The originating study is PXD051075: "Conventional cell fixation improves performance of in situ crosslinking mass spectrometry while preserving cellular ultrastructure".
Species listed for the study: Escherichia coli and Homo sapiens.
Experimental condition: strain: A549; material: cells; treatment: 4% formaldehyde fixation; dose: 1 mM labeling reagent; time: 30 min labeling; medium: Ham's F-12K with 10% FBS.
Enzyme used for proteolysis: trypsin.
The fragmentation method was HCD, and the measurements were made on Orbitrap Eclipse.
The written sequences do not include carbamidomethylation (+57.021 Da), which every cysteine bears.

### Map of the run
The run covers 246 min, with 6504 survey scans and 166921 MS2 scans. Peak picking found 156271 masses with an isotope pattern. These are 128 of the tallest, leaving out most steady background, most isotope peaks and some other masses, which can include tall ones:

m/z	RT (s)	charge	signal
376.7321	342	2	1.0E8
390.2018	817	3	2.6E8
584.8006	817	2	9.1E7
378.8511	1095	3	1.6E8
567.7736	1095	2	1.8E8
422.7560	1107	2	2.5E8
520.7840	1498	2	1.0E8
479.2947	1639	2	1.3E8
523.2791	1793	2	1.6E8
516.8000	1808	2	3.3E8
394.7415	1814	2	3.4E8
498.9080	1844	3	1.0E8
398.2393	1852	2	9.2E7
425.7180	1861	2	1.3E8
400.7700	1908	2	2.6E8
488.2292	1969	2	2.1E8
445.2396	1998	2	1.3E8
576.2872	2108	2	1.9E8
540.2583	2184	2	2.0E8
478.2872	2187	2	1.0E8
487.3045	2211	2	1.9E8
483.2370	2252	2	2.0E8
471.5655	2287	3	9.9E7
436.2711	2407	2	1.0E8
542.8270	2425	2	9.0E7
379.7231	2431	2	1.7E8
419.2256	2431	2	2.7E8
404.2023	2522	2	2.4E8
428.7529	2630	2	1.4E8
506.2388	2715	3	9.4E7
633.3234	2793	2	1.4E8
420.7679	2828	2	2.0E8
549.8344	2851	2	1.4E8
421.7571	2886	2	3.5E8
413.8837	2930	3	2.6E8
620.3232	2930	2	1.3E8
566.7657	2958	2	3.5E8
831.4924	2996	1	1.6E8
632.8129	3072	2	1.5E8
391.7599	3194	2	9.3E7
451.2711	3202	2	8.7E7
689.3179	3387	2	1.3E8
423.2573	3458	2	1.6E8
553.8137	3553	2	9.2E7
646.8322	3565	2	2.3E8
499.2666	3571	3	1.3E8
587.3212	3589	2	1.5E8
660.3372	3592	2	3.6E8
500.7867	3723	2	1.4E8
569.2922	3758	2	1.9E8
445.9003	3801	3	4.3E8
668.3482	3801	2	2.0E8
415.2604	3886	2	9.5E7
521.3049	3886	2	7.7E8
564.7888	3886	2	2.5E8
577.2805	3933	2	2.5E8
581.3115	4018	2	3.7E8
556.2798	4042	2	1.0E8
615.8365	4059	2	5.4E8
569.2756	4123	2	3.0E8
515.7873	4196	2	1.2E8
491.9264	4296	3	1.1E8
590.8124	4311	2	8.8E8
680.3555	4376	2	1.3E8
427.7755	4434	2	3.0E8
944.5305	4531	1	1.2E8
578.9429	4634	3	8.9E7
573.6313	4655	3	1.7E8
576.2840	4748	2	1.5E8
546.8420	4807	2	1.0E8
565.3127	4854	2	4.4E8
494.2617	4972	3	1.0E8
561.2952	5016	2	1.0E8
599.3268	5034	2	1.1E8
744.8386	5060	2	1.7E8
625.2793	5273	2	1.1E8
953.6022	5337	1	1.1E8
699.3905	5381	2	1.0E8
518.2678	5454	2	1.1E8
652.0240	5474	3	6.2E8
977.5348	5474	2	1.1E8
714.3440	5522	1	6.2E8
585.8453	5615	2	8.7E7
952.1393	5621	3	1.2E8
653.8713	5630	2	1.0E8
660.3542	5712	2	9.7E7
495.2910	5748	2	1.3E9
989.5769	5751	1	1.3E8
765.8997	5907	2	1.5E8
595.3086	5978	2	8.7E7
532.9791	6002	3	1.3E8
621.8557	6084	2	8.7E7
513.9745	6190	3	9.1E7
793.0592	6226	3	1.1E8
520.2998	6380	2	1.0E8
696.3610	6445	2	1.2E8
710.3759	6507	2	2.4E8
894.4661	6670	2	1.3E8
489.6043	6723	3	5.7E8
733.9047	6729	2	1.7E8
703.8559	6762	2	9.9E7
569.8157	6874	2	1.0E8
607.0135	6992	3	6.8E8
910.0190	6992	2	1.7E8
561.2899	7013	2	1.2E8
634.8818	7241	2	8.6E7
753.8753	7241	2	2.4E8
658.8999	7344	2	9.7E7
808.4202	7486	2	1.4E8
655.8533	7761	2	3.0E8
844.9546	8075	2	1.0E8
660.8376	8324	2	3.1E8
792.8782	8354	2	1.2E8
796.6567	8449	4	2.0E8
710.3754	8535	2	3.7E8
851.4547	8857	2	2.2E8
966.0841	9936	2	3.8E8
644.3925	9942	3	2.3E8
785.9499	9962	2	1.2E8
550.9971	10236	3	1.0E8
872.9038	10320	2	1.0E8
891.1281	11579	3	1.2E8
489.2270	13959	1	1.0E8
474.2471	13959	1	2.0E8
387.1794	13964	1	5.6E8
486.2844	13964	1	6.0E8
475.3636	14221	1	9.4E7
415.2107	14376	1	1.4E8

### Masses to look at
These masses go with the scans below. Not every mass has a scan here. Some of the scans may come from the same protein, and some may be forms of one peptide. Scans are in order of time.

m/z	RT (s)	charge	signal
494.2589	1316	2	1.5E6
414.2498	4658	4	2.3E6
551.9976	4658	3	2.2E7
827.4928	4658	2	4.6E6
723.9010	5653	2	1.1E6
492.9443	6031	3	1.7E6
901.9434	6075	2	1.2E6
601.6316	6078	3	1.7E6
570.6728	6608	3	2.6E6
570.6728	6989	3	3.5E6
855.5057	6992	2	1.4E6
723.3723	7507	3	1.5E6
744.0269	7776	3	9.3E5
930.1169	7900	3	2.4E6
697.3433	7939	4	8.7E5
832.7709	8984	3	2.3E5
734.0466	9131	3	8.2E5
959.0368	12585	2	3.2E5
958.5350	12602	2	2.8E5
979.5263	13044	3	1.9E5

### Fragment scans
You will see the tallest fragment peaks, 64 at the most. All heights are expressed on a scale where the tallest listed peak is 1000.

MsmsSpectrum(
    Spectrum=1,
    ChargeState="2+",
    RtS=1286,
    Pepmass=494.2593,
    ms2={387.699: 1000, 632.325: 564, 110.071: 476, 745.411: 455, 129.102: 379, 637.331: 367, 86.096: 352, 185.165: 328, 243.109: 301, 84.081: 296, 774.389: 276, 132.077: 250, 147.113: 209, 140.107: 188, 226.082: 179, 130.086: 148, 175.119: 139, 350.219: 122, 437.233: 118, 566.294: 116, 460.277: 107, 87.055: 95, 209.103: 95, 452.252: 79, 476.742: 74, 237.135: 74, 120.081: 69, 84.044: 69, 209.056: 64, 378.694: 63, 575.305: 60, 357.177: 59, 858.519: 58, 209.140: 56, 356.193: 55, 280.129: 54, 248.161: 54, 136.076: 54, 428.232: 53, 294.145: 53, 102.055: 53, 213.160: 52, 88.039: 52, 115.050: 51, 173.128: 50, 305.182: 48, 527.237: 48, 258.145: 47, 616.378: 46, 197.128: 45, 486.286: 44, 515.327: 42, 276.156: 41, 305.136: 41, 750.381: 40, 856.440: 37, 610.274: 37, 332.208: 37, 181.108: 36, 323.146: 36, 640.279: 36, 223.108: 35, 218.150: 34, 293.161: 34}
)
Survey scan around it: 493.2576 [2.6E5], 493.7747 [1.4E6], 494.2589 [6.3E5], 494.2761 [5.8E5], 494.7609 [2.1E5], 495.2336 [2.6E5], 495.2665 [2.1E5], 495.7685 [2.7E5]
Ion assignments: 147.113 is y1 | 276.156 is y2 | 460.277 is y3 | 575.305 is y4 | 632.325 is y5 | 745.411 is y6 | 437.233 is y7 2+ | 243.109 is b2 | 356.193 is b3 | 129.102 is y1-H2O | 130.086 is y1-NH3 | 258.145 is y2-H2O | 856.440 is y7-NH3 | 428.232 is y7-H2O 2+ | 226.082 is b2-NH3 | 87.055 is a1 | 357.177 is int(GDK(+56.03)) | 84.044 is immonium E-H2O | 84.081 is immonium K-NH3 | 86.096 is immonium L/I | 88.039 is immonium D | 102.055 is immonium E
Match: NQIGDK(+56.03)EK, 90%
Protein: Endoplasmic reticulum chaperone BiP (HSPA5, P11021)

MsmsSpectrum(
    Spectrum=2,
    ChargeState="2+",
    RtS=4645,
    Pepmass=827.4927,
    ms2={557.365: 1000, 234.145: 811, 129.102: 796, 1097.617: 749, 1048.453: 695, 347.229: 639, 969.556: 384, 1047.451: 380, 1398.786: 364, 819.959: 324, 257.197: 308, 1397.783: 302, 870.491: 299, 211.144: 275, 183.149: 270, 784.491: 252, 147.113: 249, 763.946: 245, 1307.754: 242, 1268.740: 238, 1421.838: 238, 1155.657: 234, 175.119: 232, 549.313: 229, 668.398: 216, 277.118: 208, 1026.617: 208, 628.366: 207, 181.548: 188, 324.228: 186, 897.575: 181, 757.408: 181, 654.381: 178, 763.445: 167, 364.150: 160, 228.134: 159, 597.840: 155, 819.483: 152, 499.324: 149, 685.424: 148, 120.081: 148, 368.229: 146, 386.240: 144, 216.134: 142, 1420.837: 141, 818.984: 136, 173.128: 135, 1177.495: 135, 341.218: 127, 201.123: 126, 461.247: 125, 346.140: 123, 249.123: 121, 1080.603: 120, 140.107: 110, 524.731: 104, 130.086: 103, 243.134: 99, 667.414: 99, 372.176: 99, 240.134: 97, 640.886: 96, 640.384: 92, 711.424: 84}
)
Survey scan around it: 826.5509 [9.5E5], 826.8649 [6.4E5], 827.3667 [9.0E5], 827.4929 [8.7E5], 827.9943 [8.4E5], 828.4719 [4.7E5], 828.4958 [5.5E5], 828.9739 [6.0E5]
Ion assignments: 147.113 is y1 | 234.145 is y2 | 347.229 is y3 | 557.365 is y5 | 685.424 is y6 | 784.491 is y7 | 897.575 is y8 | 1026.617 is y9 | 1155.657 is y10 | 1268.740 is y11 | 1397.783 is y12 | 763.445 is y13 2+ | 257.197 is b2 | 386.240 is b3 | 499.324 is b4 | 628.366 is b5 | 757.408 is b6 | 870.491 is b7 | 969.556 is b8 | 1097.617 is b9 | 549.313 is b9 2+ | 597.840 is b10 2+ | 1307.754 is b11 | 654.381 is b11 2+ | 1420.837 is b12 | 129.102 is y1-H2O | 130.086 is y1-NH3 | 216.134 is y2-H2O | 667.414 is y6-H2O | 668.398 is y6-NH3 | 368.229 is b3-H2O | 818.984 is p-NH3 2+ | 173.128 is int(IS-CO) | 183.149 is int(PI-CO) | 201.123 is int(IS) | 211.144 is int(PI) | 228.134 is int(VQ) | 243.134 is int(EL) | 324.228 is int(PII) | 341.218 is int(IVQ) | 372.176 is int(ELE) | 763.946 is y13 2+ iso1 | 819.483 is p-NH3 2+ iso1 | 1398.786 is y12 iso1 | 1421.838 is b12 iso1
Match: KKELEEIVQPIISK, 99%
Protein: Endoplasmic reticulum chaperone BiP (HSPA5, P11021)

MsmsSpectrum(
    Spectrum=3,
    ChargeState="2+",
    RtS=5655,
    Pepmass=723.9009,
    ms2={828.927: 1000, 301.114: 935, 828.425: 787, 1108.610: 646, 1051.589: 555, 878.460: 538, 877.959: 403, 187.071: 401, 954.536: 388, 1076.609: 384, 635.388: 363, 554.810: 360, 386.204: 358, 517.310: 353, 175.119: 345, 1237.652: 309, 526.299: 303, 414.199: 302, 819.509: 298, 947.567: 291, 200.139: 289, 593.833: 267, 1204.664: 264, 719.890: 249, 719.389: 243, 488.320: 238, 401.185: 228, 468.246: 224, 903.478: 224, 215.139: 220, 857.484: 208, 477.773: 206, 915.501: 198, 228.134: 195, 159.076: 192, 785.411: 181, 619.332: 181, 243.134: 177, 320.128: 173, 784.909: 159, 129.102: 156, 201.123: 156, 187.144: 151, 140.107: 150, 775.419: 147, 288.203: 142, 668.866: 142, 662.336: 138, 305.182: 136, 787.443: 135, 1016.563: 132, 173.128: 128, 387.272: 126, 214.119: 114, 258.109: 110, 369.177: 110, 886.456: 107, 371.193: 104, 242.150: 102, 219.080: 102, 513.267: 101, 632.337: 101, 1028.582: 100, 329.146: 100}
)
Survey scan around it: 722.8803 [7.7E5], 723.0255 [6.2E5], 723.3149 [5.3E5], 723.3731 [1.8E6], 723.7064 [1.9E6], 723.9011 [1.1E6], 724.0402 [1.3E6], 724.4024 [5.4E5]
Ion assignments: 175.119 is y1 | 288.203 is y2 | 387.272 is y3 | 488.320 is y4 | 635.388 is y5 | 819.509 is y6 | 947.567 is y7 | 1076.609 is y8 | 1204.664 is y9 | 243.134 is b2 | 371.193 is b3 | 593.833 is y9-H2O 2+ | 215.139 is a2
Match: IEQEQK(+56.03)FTVIR, 90%
Protein: Plasma membrane calcium-transporting ATPase 1 (ATP2B1, P20020) (or a close relative)

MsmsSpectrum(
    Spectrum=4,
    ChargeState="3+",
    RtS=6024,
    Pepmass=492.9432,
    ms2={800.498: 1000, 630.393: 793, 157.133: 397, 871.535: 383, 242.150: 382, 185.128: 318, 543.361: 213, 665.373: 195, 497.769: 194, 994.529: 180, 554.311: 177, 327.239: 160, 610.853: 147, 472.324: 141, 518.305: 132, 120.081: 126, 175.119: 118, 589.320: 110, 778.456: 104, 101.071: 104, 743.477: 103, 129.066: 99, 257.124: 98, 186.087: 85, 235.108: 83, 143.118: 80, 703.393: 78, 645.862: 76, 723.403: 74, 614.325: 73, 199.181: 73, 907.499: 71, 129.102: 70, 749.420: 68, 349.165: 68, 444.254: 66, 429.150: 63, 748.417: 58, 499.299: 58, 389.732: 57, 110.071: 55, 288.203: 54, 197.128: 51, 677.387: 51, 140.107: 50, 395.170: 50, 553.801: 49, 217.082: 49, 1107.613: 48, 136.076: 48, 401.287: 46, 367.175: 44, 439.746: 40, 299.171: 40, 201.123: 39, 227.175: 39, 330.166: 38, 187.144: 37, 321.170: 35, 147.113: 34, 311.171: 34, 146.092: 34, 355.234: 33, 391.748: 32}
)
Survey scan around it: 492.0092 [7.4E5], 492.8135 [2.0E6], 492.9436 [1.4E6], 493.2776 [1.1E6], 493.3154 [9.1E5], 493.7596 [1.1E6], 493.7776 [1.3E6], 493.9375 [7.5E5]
Ion assignments: 147.113 is y1 | 518.305 is y4 | 665.373 is y5 | 778.456 is y6 | 389.732 is y6 2+ | 907.499 is y7 | 994.529 is y8 | 497.769 is y8 2+ | 1107.613 is y9 | 554.311 is y9 2+ | 610.853 is y10 2+ | 703.393 is y12 2+ | 129.066 is b2 | 257.124 is b3 | 129.102 is y1-H2O | 101.071 is a2 | 299.171 is int(GQL) | 330.166 is int(LSE) | 355.234 is int(QLL) | 120.081 is immonium F
Match: AGQLLSELFTNRK, 85%; AGQLISELFTNRK, 15%
The sequence fits with Ile and with Leu.
Protein: Liver carboxylesterase 1 (CES1, P23141) (or a close relative)

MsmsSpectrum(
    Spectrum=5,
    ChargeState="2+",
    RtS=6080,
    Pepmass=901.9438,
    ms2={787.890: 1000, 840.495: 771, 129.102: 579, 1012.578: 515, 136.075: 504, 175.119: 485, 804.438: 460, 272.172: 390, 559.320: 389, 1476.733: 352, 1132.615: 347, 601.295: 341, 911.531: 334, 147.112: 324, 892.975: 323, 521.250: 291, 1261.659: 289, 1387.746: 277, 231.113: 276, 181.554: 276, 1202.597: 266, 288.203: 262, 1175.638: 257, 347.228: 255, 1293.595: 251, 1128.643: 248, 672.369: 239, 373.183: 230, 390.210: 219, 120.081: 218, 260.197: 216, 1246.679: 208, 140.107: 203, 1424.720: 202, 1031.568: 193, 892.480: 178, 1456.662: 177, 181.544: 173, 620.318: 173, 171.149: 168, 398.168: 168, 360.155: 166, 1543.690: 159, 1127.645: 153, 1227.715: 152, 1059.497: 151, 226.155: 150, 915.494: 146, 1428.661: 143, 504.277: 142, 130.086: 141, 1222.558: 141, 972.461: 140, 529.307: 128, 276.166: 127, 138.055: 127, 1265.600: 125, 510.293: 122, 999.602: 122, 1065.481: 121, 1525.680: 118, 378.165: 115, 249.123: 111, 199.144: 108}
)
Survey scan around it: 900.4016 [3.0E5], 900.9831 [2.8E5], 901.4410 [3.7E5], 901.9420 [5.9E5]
Ion assignments: 147.112 is y1 | 260.197 is y2 | 347.228 is y3 | 510.293 is y4 | 1202.597 is y10 | 787.890 is y13 2+ | 601.295 is b5 | 972.461 is b8 | 1059.497 is b9 | 1222.558 is b10 | 1293.595 is b11 | 1456.662 is b12 | 1543.690 is b13 | 129.102 is y1-H2O | 130.086 is y1-NH3 | 521.250 is b9-H2O 2+ | 1525.680 is b13-H2O | 1265.600 is a11 | 1428.661 is a12 | 373.183 is int(DTR) | 136.075 is immonium Y
Match: IDTRN(+0.98)ELESYAYSLK, 99%
Protein: Endoplasmic reticulum chaperone BiP (HSPA5, P11021)

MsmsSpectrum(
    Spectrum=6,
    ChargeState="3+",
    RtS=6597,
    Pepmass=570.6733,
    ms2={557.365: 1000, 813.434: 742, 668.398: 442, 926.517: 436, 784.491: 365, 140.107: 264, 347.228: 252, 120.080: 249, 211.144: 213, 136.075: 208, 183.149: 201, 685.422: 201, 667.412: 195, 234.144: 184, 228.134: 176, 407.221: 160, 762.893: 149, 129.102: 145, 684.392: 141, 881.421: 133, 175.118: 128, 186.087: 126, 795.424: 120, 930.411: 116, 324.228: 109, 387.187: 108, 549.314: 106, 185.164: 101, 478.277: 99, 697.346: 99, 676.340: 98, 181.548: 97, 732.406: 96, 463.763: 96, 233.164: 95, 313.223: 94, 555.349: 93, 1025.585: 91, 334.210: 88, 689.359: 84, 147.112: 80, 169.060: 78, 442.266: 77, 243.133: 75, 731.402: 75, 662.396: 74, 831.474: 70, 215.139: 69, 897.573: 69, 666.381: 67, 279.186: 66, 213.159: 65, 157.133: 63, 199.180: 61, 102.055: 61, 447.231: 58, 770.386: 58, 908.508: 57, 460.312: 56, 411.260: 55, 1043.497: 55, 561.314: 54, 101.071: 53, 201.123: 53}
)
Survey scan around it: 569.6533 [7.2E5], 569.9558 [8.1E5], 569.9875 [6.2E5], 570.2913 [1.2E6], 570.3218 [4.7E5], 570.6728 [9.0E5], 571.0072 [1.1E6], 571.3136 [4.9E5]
Compared with scan 2, the neutral mass is about 56.03 Da heavier. Shared peaks include that scan's y1, y2, y3, y5, y6, y7 and y8. Shifted by that mass: that scan's b2 to 313.223, b3 to 442.266, b4 to 555.349, b5 to 684.392, b6 to 813.434.
Ion assignments: 147.112 is y1 | 234.144 is y2 | 347.228 is y3 | 460.312 is y4 | 557.365 is y5 | 279.186 is y5 2+ | 685.422 is y6 | 784.491 is y7 | 897.573 is y8 | 313.223 is b2 | 442.266 is b3 | 555.349 is b4 | 684.392 is b5 | 813.434 is b6 | 407.221 is b6 2+ | 926.517 is b7 | 463.763 is b7 2+ | 1025.585 is b8 | 129.102 is y1-H2O | 667.412 is y6-H2O | 668.398 is y6-NH3 | 334.210 is y6-H2O 2+ | 666.381 is b5-H2O | 795.424 is b6-H2O | 908.508 is b7-H2O | 183.149 is int(PI-CO) | 185.164 is int(IV-CO) | 201.123 is int(IS) | 211.144 is int(PI) | 213.159 is int(IV) | 215.139 is int(EL-CO) | 228.134 is int(VQ) | 243.133 is int(EL) | 324.228 is int(PII) | 411.260 is int(PIIS) | 101.071 is immonium Q | 102.055 is immonium E
Match: KK(+56.03)ELEEIVQPIISK, 70%; K(+56.03)KELEEIVQPIISK, 15%
The doubt is over which residue is modified.
Protein: Endoplasmic reticulum chaperone BiP (HSPA5, P11021)

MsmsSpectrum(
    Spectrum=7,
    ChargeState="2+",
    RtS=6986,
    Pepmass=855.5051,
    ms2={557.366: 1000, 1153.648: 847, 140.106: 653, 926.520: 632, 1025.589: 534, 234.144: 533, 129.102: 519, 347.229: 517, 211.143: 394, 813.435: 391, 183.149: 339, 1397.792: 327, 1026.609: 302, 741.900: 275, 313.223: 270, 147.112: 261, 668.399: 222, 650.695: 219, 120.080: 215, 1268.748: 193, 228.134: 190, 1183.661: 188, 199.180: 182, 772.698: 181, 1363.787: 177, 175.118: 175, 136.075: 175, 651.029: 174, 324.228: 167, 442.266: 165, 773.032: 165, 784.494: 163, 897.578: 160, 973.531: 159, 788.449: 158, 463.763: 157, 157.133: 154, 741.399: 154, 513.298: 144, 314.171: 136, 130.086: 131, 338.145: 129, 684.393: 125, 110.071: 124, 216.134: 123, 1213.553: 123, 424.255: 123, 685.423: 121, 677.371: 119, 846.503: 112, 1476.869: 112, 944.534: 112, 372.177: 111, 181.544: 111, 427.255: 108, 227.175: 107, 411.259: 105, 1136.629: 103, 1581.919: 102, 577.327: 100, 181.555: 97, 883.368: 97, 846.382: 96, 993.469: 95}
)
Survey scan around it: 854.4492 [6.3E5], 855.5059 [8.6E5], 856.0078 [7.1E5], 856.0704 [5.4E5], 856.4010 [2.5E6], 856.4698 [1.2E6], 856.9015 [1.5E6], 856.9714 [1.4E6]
Relative to scan 2, this peptide measures about 56.02 Da heavier. The peaks in common include scan 2's y2, y3, y5, y6, y7, y8, y11 and y12. Moved by the same mass: scan 2's b2 to 313.223, b3 to 442.266, b5 to 684.393, b6 to 813.435, b7 to 926.520.
Ion assignments: 147.112 is y1 | 234.144 is y2 | 347.229 is y3 | 557.366 is y5 | 685.423 is y6 | 784.494 is y7 | 897.578 is y8 | 1268.748 is y11 | 1397.792 is y12 | 1581.919 is y13 | 313.223 is b2 | 442.266 is b3 | 684.393 is b5 | 813.435 is b6 | 926.520 is b7 | 463.763 is b7 2+ | 1025.589 is b8 | 513.298 is b8 2+ | 1153.648 is b9 | 577.327 is b9 2+ | 1363.787 is b11 | 1476.869 is b12 | 129.102 is y1-H2O | 130.086 is y1-NH3 | 216.134 is y2-H2O | 668.399 is y6-NH3 | 424.255 is b3-H2O | 1136.629 is b9-NH3 | 846.503 is p-H2O 2+ | 183.149 is int(PI-CO) | 199.180 is int(II-CO) | 211.143 is int(PI) | 227.175 is int(II) | 228.134 is int(VQ) | 314.171 is int(K(+56.03)E) | 324.228 is int(PII) | 372.177 is int(ELE) | 411.259 is int(PIIS) | 427.255 is int(K(+56.03)EL)
Match: KK(+56.03)ELEEIVQPIISK, 85%
Protein: Endoplasmic reticulum chaperone BiP (HSPA5, P11021)

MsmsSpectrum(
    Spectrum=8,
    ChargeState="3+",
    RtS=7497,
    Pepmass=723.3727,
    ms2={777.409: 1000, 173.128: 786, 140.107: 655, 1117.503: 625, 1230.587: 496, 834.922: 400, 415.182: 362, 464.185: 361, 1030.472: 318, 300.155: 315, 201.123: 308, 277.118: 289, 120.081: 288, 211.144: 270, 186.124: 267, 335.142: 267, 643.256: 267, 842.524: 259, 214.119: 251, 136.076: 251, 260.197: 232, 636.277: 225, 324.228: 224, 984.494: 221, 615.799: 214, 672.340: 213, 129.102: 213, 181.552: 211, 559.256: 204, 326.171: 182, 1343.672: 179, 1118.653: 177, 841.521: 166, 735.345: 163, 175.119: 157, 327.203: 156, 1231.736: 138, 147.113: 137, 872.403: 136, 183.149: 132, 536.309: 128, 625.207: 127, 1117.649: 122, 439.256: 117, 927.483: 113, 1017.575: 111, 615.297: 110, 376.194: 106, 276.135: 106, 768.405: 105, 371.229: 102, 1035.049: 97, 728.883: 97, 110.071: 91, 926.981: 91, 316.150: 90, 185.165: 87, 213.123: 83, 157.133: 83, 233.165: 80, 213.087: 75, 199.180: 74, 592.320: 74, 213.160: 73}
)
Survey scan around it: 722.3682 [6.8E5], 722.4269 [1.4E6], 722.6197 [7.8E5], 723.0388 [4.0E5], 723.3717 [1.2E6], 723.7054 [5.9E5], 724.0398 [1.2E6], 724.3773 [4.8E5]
Ion assignments: 175.119 is y1 | 376.194 is y4 | 636.277 is y6 | 735.345 is y7 | 872.403 is y8 | 1030.472 is y10 | 1117.503 is y11 | 559.256 is y11 2+ | 1230.587 is y12 | 615.799 is y12 2+ | 1343.672 is y13 | 672.340 is y13 2+ | 728.883 is y14 2+ | 777.409 is y15 2+ | 834.922 is y16 2+ | 926.981 is y17 2+ | 984.494 is y18 2+ | 201.123 is b2 | 316.150 is b3 | 615.297 is b5 | 768.405 is y15-H2O 2+ | 173.128 is a2 | 183.149 is int(PL-CO) | 211.144 is int(PL) | 213.087 is int(DP) | 300.155 is int(DK(+56.03)) | 324.228 is int(PLL) | 326.171 is int(DPL) | 371.229 is int(LLSG) | 415.182 is int(DK(+56.03)D) | 439.256 is int(DPLL) | 110.071 is immonium H | 927.483 is y17 2+ iso1
Match: SLDK(+56.03)DPLLLSGTHVMEGSGR, 90%
Protein: Plasma membrane calcium-transporting ATPase 1 (ATP2B1, P20020)

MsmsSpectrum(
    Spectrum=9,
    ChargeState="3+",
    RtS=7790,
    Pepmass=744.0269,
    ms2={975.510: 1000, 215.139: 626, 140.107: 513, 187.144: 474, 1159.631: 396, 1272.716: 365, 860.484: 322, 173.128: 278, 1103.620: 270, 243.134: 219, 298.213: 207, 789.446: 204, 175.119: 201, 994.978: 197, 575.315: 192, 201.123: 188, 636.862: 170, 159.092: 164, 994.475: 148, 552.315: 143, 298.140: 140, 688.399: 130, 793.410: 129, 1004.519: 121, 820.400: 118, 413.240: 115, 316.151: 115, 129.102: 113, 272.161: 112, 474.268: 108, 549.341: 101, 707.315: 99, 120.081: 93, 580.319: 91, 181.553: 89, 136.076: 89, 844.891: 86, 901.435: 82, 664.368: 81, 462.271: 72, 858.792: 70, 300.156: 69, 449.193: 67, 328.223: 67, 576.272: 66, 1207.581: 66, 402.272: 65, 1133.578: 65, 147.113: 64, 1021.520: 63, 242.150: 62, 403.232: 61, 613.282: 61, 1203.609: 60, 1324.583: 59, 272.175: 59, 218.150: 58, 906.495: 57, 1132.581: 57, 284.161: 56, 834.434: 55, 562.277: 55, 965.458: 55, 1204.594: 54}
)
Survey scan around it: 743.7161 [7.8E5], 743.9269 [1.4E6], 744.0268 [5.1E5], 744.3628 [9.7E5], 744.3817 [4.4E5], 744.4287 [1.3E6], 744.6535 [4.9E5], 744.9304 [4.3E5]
Ion assignments: 147.113 is y1 | 218.150 is y2 | 402.272 is y3 | 549.341 is y4 | 664.368 is y5 | 793.410 is y6 | 906.495 is y7 | 1021.520 is y8 | 1207.581 is y10 | 844.891 is y14 2+ | 901.435 is y15 2+ | 994.475 is y16 2+ | 243.134 is b2 | 1324.583 is b11 | 129.102 is y1-H2O | 201.123 is y2-NH3 | 215.139 is a2 | 300.156 is int(ADI) | 403.232 is int(FK(+56.03)A) | 120.081 is immonium F | 159.092 is immonium W | 994.978 is y16 2+ iso1
Match: IEWLESHQDADIEDFK(+56.03)AK, 90%
Protein: Endoplasmic reticulum chaperone BiP (HSPA5, P11021)

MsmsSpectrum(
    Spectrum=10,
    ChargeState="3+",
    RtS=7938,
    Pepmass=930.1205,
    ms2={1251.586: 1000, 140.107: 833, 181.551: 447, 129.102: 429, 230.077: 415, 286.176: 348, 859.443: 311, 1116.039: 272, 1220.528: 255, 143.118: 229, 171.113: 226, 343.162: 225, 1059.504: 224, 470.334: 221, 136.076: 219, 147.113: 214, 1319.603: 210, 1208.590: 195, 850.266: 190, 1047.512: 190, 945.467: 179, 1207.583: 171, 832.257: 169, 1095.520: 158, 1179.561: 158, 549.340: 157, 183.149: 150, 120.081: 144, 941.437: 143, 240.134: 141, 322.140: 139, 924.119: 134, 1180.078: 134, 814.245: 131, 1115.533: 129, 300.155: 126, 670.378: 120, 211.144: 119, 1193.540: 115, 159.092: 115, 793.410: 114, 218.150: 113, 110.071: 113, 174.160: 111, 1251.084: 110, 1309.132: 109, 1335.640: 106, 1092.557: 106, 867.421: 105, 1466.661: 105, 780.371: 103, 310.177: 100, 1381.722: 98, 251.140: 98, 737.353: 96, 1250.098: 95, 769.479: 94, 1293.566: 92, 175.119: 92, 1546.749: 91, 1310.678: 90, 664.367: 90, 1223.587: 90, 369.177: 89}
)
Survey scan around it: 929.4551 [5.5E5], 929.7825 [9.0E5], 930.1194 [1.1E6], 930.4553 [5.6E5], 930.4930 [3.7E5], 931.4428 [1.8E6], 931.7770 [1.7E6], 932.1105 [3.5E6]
Ion assignments: 147.113 is y1 | 218.150 is y2 | 549.340 is y4 | 664.367 is y5 | 793.410 is y6 | 1092.557 is y9 | 1207.583 is y10 | 737.353 is y12 2+ | 1116.039 is y18 2+ | 1180.078 is y19 2+ | 171.113 is b2 | 300.155 is b3 | 670.378 is b6 | 941.437 is b16 2+ | 1193.540 is b20 2+ | 129.102 is y1-H2O | 1319.603 is y11-NH3 | 143.118 is a2 | 110.071 is immonium H | 120.081 is immonium F | 159.092 is immonium W | 1208.590 is y10 iso1
Match: AVEEKIEWLESHQ(+0.98)DADIEDFK(+56.03)AK as its M+1 isotope, 65%; AVEEKIEWLESHQDADIEDFK(+56.03)AK as its M+2 isotope, 25%
The extra dalton could be deamidation or an isotope peak.
Protein: Endoplasmic reticulum chaperone BiP (HSPA5, P11021)

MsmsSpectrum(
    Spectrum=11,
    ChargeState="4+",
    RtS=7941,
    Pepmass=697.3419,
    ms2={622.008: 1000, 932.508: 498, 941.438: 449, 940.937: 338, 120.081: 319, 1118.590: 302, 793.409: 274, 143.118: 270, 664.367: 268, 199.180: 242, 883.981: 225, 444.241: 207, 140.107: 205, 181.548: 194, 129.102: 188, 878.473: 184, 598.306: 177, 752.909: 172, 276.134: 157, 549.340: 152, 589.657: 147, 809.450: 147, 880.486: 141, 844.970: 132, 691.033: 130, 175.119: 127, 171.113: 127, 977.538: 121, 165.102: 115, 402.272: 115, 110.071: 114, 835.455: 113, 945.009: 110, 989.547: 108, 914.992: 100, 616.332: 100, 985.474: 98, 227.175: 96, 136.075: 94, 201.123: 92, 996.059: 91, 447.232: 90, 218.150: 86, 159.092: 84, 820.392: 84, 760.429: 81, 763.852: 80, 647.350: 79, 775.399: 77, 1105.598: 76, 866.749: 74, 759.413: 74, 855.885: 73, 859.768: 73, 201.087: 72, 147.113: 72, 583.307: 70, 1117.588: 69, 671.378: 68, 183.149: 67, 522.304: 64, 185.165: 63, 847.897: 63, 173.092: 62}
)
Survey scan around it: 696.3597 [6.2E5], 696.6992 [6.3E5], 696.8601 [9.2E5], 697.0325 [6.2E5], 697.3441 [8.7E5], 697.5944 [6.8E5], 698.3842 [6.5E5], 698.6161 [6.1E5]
Ion assignments: 147.113 is y1 | 218.150 is y2 | 402.272 is y3 | 549.340 is y4 | 664.367 is y5 | 793.409 is y6 | 171.113 is b2 | 847.897 is b14 2+ | 940.937 is b16 2+ | 129.102 is y1-H2O | 201.123 is y2-NH3 | 775.399 is y6-H2O | 985.474 is y16-H2O 2+ | 143.118 is a2 | 110.071 is immonium H | 120.081 is immonium F | 159.092 is immonium W | 941.438 is b16 2+ iso1
Match: AVEEKIEWLESHQDADIEDFK(+56.03)AK, 40%
Protein: Endoplasmic reticulum chaperone BiP (HSPA5, P11021), if the peptide is right

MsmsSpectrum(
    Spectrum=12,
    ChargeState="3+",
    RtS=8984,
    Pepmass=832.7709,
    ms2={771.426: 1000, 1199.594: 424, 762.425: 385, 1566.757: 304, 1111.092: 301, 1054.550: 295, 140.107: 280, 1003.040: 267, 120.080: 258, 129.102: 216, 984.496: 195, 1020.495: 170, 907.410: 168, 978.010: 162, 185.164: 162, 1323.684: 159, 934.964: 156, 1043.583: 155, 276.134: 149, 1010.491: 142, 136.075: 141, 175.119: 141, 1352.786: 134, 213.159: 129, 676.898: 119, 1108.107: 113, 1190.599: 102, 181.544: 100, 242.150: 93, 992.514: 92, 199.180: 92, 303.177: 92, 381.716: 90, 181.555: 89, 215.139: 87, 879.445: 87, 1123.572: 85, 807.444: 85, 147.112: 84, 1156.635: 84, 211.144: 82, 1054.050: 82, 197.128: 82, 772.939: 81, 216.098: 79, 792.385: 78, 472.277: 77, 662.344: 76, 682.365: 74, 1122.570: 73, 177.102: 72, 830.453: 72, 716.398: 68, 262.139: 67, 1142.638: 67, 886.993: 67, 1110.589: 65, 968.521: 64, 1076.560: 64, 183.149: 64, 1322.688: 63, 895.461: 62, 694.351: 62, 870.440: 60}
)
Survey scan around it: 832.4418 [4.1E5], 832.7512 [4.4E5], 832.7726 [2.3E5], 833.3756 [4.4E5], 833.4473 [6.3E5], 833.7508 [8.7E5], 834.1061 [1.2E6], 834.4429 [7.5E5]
Ion assignments: 175.119 is y1 | 303.177 is y2 | 792.385 is y7 | 907.410 is y8 | 1020.495 is y9 | 1190.599 is y11 | 1122.570 is b10 | 682.365 is b12 2+ | 1054.050 is y18-NH3 2+ | 1123.572 is b10 iso1
Match: SSPTDK(+56.03)HTLVK(+56.03)GIIDSTVSDQR, 25%
Protein: Plasma membrane calcium-transporting ATPase 1 (ATP2B1, P20020), if the peptide is right

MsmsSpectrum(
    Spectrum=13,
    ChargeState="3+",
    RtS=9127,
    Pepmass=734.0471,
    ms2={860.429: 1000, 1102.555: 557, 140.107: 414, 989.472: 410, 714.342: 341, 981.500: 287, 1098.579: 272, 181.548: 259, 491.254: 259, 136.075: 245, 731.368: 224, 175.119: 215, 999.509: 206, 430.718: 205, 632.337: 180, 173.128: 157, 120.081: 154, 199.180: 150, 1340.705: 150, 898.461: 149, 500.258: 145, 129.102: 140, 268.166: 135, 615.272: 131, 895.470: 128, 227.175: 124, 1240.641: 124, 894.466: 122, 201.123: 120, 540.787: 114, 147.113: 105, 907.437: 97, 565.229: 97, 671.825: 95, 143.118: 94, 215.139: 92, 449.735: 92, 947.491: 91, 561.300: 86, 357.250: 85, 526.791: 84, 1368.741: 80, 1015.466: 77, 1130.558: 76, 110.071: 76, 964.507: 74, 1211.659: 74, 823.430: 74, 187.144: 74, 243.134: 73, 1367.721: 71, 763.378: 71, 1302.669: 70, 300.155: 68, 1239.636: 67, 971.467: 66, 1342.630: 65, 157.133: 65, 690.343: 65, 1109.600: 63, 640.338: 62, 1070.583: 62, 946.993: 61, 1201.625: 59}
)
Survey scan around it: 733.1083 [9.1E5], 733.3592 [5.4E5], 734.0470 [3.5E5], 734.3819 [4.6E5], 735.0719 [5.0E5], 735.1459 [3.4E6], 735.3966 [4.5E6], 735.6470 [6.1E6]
Ion assignments: 175.119 is y1 | 561.300 is y5 | 632.337 is y6 | 763.378 is y7 | 860.429 is y8 | 430.718 is y8 2+ | 989.472 is y9 | 1102.555 is y10 | 1201.625 is y11 | 1302.669 is y12 | 615.272 is b5 | 714.342 is b6 | 898.461 is b7 | 449.735 is b7 2+ | 999.509 is b8 | 500.258 is b8 2+ | 1098.579 is b9 | 1211.659 is b10 | 1340.705 is b11 | 971.467 is y9-H2O | 981.500 is b8-H2O | 491.254 is b8-H2O 2+ | 540.787 is b9-H2O 2+ | 1070.583 is a9 | 173.128 is int(TV-CO) | 201.123 is int(TV) | 215.139 is int(IE-CO) | 243.134 is int(IE) | 300.155 is int(EGL)
Match: DRDDIVK(+56.03)TVIEPMASEGLR, 90%
Protein: Plasma membrane calcium-transporting ATPase 1 (ATP2B1, P20020)

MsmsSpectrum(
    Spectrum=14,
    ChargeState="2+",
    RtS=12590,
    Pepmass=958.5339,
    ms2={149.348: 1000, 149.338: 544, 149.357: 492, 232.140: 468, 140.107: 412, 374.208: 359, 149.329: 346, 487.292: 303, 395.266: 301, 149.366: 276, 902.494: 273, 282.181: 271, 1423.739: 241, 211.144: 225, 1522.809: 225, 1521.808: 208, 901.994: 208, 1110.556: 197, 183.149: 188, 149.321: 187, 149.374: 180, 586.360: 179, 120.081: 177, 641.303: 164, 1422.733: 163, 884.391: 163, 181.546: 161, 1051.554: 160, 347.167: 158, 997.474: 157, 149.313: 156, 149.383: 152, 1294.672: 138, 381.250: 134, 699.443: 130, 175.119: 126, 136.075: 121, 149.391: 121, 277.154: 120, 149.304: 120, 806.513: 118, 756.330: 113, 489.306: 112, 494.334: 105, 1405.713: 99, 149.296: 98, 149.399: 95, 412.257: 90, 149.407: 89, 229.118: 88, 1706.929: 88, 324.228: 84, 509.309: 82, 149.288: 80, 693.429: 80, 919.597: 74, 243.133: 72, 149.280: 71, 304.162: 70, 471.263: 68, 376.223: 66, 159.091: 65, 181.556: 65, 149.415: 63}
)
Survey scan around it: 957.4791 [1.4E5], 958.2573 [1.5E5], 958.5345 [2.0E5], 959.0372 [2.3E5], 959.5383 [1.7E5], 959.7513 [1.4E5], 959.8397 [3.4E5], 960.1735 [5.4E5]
Ion assignments: 1051.554 is y9 | 1422.733 is y13 | 1521.808 is y14 | 901.994 is y17 2+ | 211.144 is b2 | 324.228 is b3 | 395.266 is b4 | 494.334 is b5 | 1405.713 is y13-NH3 | 183.149 is a2 | 136.075 is immonium Y | 902.494 is y17 2+ iso1 | 1423.739 is y13 iso1 | 1522.809 is y14 iso1
Match: LPIAVNGSLIYGVCAGKK(+56.03), 15%; LPIAVNGSLIYGVCAGK(+56.03)K, 15%
The doubt is over which residue is modified.
Protein: Glutamyl-tRNA(Gln) amidotransferase subunit B, mitochondrial (GATB, O75879), if the peptide is right

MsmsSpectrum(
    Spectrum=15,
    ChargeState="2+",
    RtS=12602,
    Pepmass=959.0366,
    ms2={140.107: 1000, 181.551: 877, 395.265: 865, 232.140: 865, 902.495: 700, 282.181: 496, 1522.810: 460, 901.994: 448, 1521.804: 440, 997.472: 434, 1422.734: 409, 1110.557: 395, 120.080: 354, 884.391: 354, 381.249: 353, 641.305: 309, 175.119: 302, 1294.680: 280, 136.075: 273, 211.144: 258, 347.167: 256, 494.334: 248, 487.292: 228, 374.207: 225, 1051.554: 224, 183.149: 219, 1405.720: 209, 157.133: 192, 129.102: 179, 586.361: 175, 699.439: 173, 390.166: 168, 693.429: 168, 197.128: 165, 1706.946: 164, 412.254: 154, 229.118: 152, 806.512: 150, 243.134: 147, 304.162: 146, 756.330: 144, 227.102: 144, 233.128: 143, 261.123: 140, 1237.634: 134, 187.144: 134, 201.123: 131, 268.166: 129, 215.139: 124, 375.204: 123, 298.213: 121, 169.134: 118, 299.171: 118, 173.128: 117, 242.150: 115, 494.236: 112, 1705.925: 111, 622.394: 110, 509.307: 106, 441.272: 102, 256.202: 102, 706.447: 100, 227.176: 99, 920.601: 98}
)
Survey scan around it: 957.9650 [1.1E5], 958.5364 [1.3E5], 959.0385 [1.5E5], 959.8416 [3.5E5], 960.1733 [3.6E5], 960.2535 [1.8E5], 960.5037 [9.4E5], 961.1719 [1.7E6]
Ion assignments: 1051.554 is y9 | 1422.734 is y13 | 1521.804 is y14 | 1705.925 is y16 | 901.994 is y17 2+ | 211.144 is b2 | 395.265 is b4 | 494.334 is b5 | 1405.720 is y13-NH3 | 183.149 is a2 | 282.181 is int(PIA) | 381.249 is int(PIAV) | 136.075 is immonium Y | 902.495 is y17 2+ iso1 | 1522.810 is y14 iso1
Match: LPIAVNGSLIYGVCAGKK(+56.03) as its M+1 isotope, 20%; LPIAVNGSLIYGVCAGK(+56.03)K as its M+1 isotope, 20%
The doubt is over which residue is modified.
Protein: Glutamyl-tRNA(Gln) amidotransferase subunit B, mitochondrial (GATB, O75879), if the peptide is right

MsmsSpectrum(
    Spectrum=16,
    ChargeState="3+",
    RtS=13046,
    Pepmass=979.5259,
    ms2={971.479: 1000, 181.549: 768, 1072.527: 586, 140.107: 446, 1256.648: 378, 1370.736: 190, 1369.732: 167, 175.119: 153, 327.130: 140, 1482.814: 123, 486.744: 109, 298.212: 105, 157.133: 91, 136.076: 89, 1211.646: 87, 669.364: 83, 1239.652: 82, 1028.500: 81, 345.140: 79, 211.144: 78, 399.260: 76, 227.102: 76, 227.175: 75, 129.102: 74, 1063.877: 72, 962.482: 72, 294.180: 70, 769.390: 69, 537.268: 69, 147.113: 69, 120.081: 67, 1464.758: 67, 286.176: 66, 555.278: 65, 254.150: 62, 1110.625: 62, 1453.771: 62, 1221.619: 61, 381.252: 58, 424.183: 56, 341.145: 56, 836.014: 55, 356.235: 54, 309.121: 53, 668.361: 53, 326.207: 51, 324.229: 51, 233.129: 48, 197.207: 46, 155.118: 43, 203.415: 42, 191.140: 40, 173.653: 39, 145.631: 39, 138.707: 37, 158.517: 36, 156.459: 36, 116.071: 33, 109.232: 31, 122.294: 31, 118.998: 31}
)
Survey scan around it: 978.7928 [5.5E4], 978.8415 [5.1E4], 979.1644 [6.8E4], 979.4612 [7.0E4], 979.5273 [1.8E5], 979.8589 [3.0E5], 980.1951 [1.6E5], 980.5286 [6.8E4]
Ion assignments: 175.119 is y1 | 971.479 is y8 | 1072.527 is y9 | 1256.648 is y10 | 1369.732 is y11 | 1482.814 is y12 | 345.140 is b3 | 555.278 is b5 | 668.361 is b6 | 327.130 is b3-H2O | 424.183 is b4-H2O | 537.268 is b5-H2O | 211.144 is int(PL) | 227.102 is int(PE) | 227.175 is int(LL) | 286.176 is int(K(+56.03)T) | 298.212 is int(LK(+56.03)) | 324.229 is int(PLL) | 381.252 is int(PLLG) | 399.260 is int(LK(+56.03)T) | 1370.736 is y11 iso1
Match: ESQPLLGTVIDGMLLLK(+56.03)TPEELQAER, 40%
Protein: Liver carboxylesterase 1 (CES1, P23141), if the peptide is right

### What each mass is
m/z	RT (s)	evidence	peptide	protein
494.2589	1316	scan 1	NQIGDK(+56.03)EK	HSPA5
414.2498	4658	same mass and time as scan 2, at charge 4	KKELEEIVQPIISK	HSPA5
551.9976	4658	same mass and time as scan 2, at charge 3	KKELEEIVQPIISK	HSPA5
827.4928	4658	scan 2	KKELEEIVQPIISK	HSPA5
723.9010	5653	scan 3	IEQEQK(+56.03)FTVIR	ATP2B1 (or a close relative)
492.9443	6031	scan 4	AGQLLSELFTNRK	CES1 (or a close relative)
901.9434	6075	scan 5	IDTRN(+0.98)ELESYAYSLK	HSPA5
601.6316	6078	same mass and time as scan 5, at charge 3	IDTRN(+0.98)ELESYAYSLK	HSPA5
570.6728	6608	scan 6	KK(+56.03)ELEEIVQPIISK (site uncertain)	HSPA5
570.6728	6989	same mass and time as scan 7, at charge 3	KK(+56.03)ELEEIVQPIISK	HSPA5
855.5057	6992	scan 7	KK(+56.03)ELEEIVQPIISK	HSPA5
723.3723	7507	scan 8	SLDK(+56.03)DPLLLSGTHVMEGSGR	ATP2B1
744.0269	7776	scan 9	IEWLESHQDADIEDFK(+56.03)AK	HSPA5
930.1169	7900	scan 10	AVEEKIEWLESHQ(+0.98)DADIEDFK(+56.03)AK as its M+1 isotope (uncertain)	HSPA5
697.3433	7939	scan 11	AVEEKIEWLESHQDADIEDFK(+56.03)AK (only a guess)	HSPA5, if the peptide is right
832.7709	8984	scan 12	SSPTDK(+56.03)HTLVK(+56.03)GIIDSTVSDQR (only a guess)	ATP2B1, if the peptide is right
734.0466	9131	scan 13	DRDDIVK(+56.03)TVIEPMASEGLR	ATP2B1
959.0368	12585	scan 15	LPIAVNGSLIYGVCAGKK(+56.03) as its M+1 isotope (only a guess)	GATB, if the peptide is right
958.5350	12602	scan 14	LPIAVNGSLIYGVCAGKK(+56.03) (only a guess)	GATB, if the peptide is right
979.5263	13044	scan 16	ESQPLLGTVIDGMLLLK(+56.03)TPEELQAER (only a guess)	CES1, if the peptide is right

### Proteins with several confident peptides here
- Scans 1, 2, 5, 6, 7, 9 and 10: 5 peptides of Endoplasmic reticulum chaperone BiP (HSPA5, P11021). These scans cover residues 559-581 and 597-633 of its 654 residues. Scan 11 may belong here too.
- Scans 3, 8 and 13: 3 peptides of Plasma membrane calcium-transporting ATPase 1 (ATP2B1, P20020). These scans cover residues 188-198, 253-272 and 628-646 of its 1220 residues. 1 of the peptides could also come from a close relative. Scan 12 may belong here too.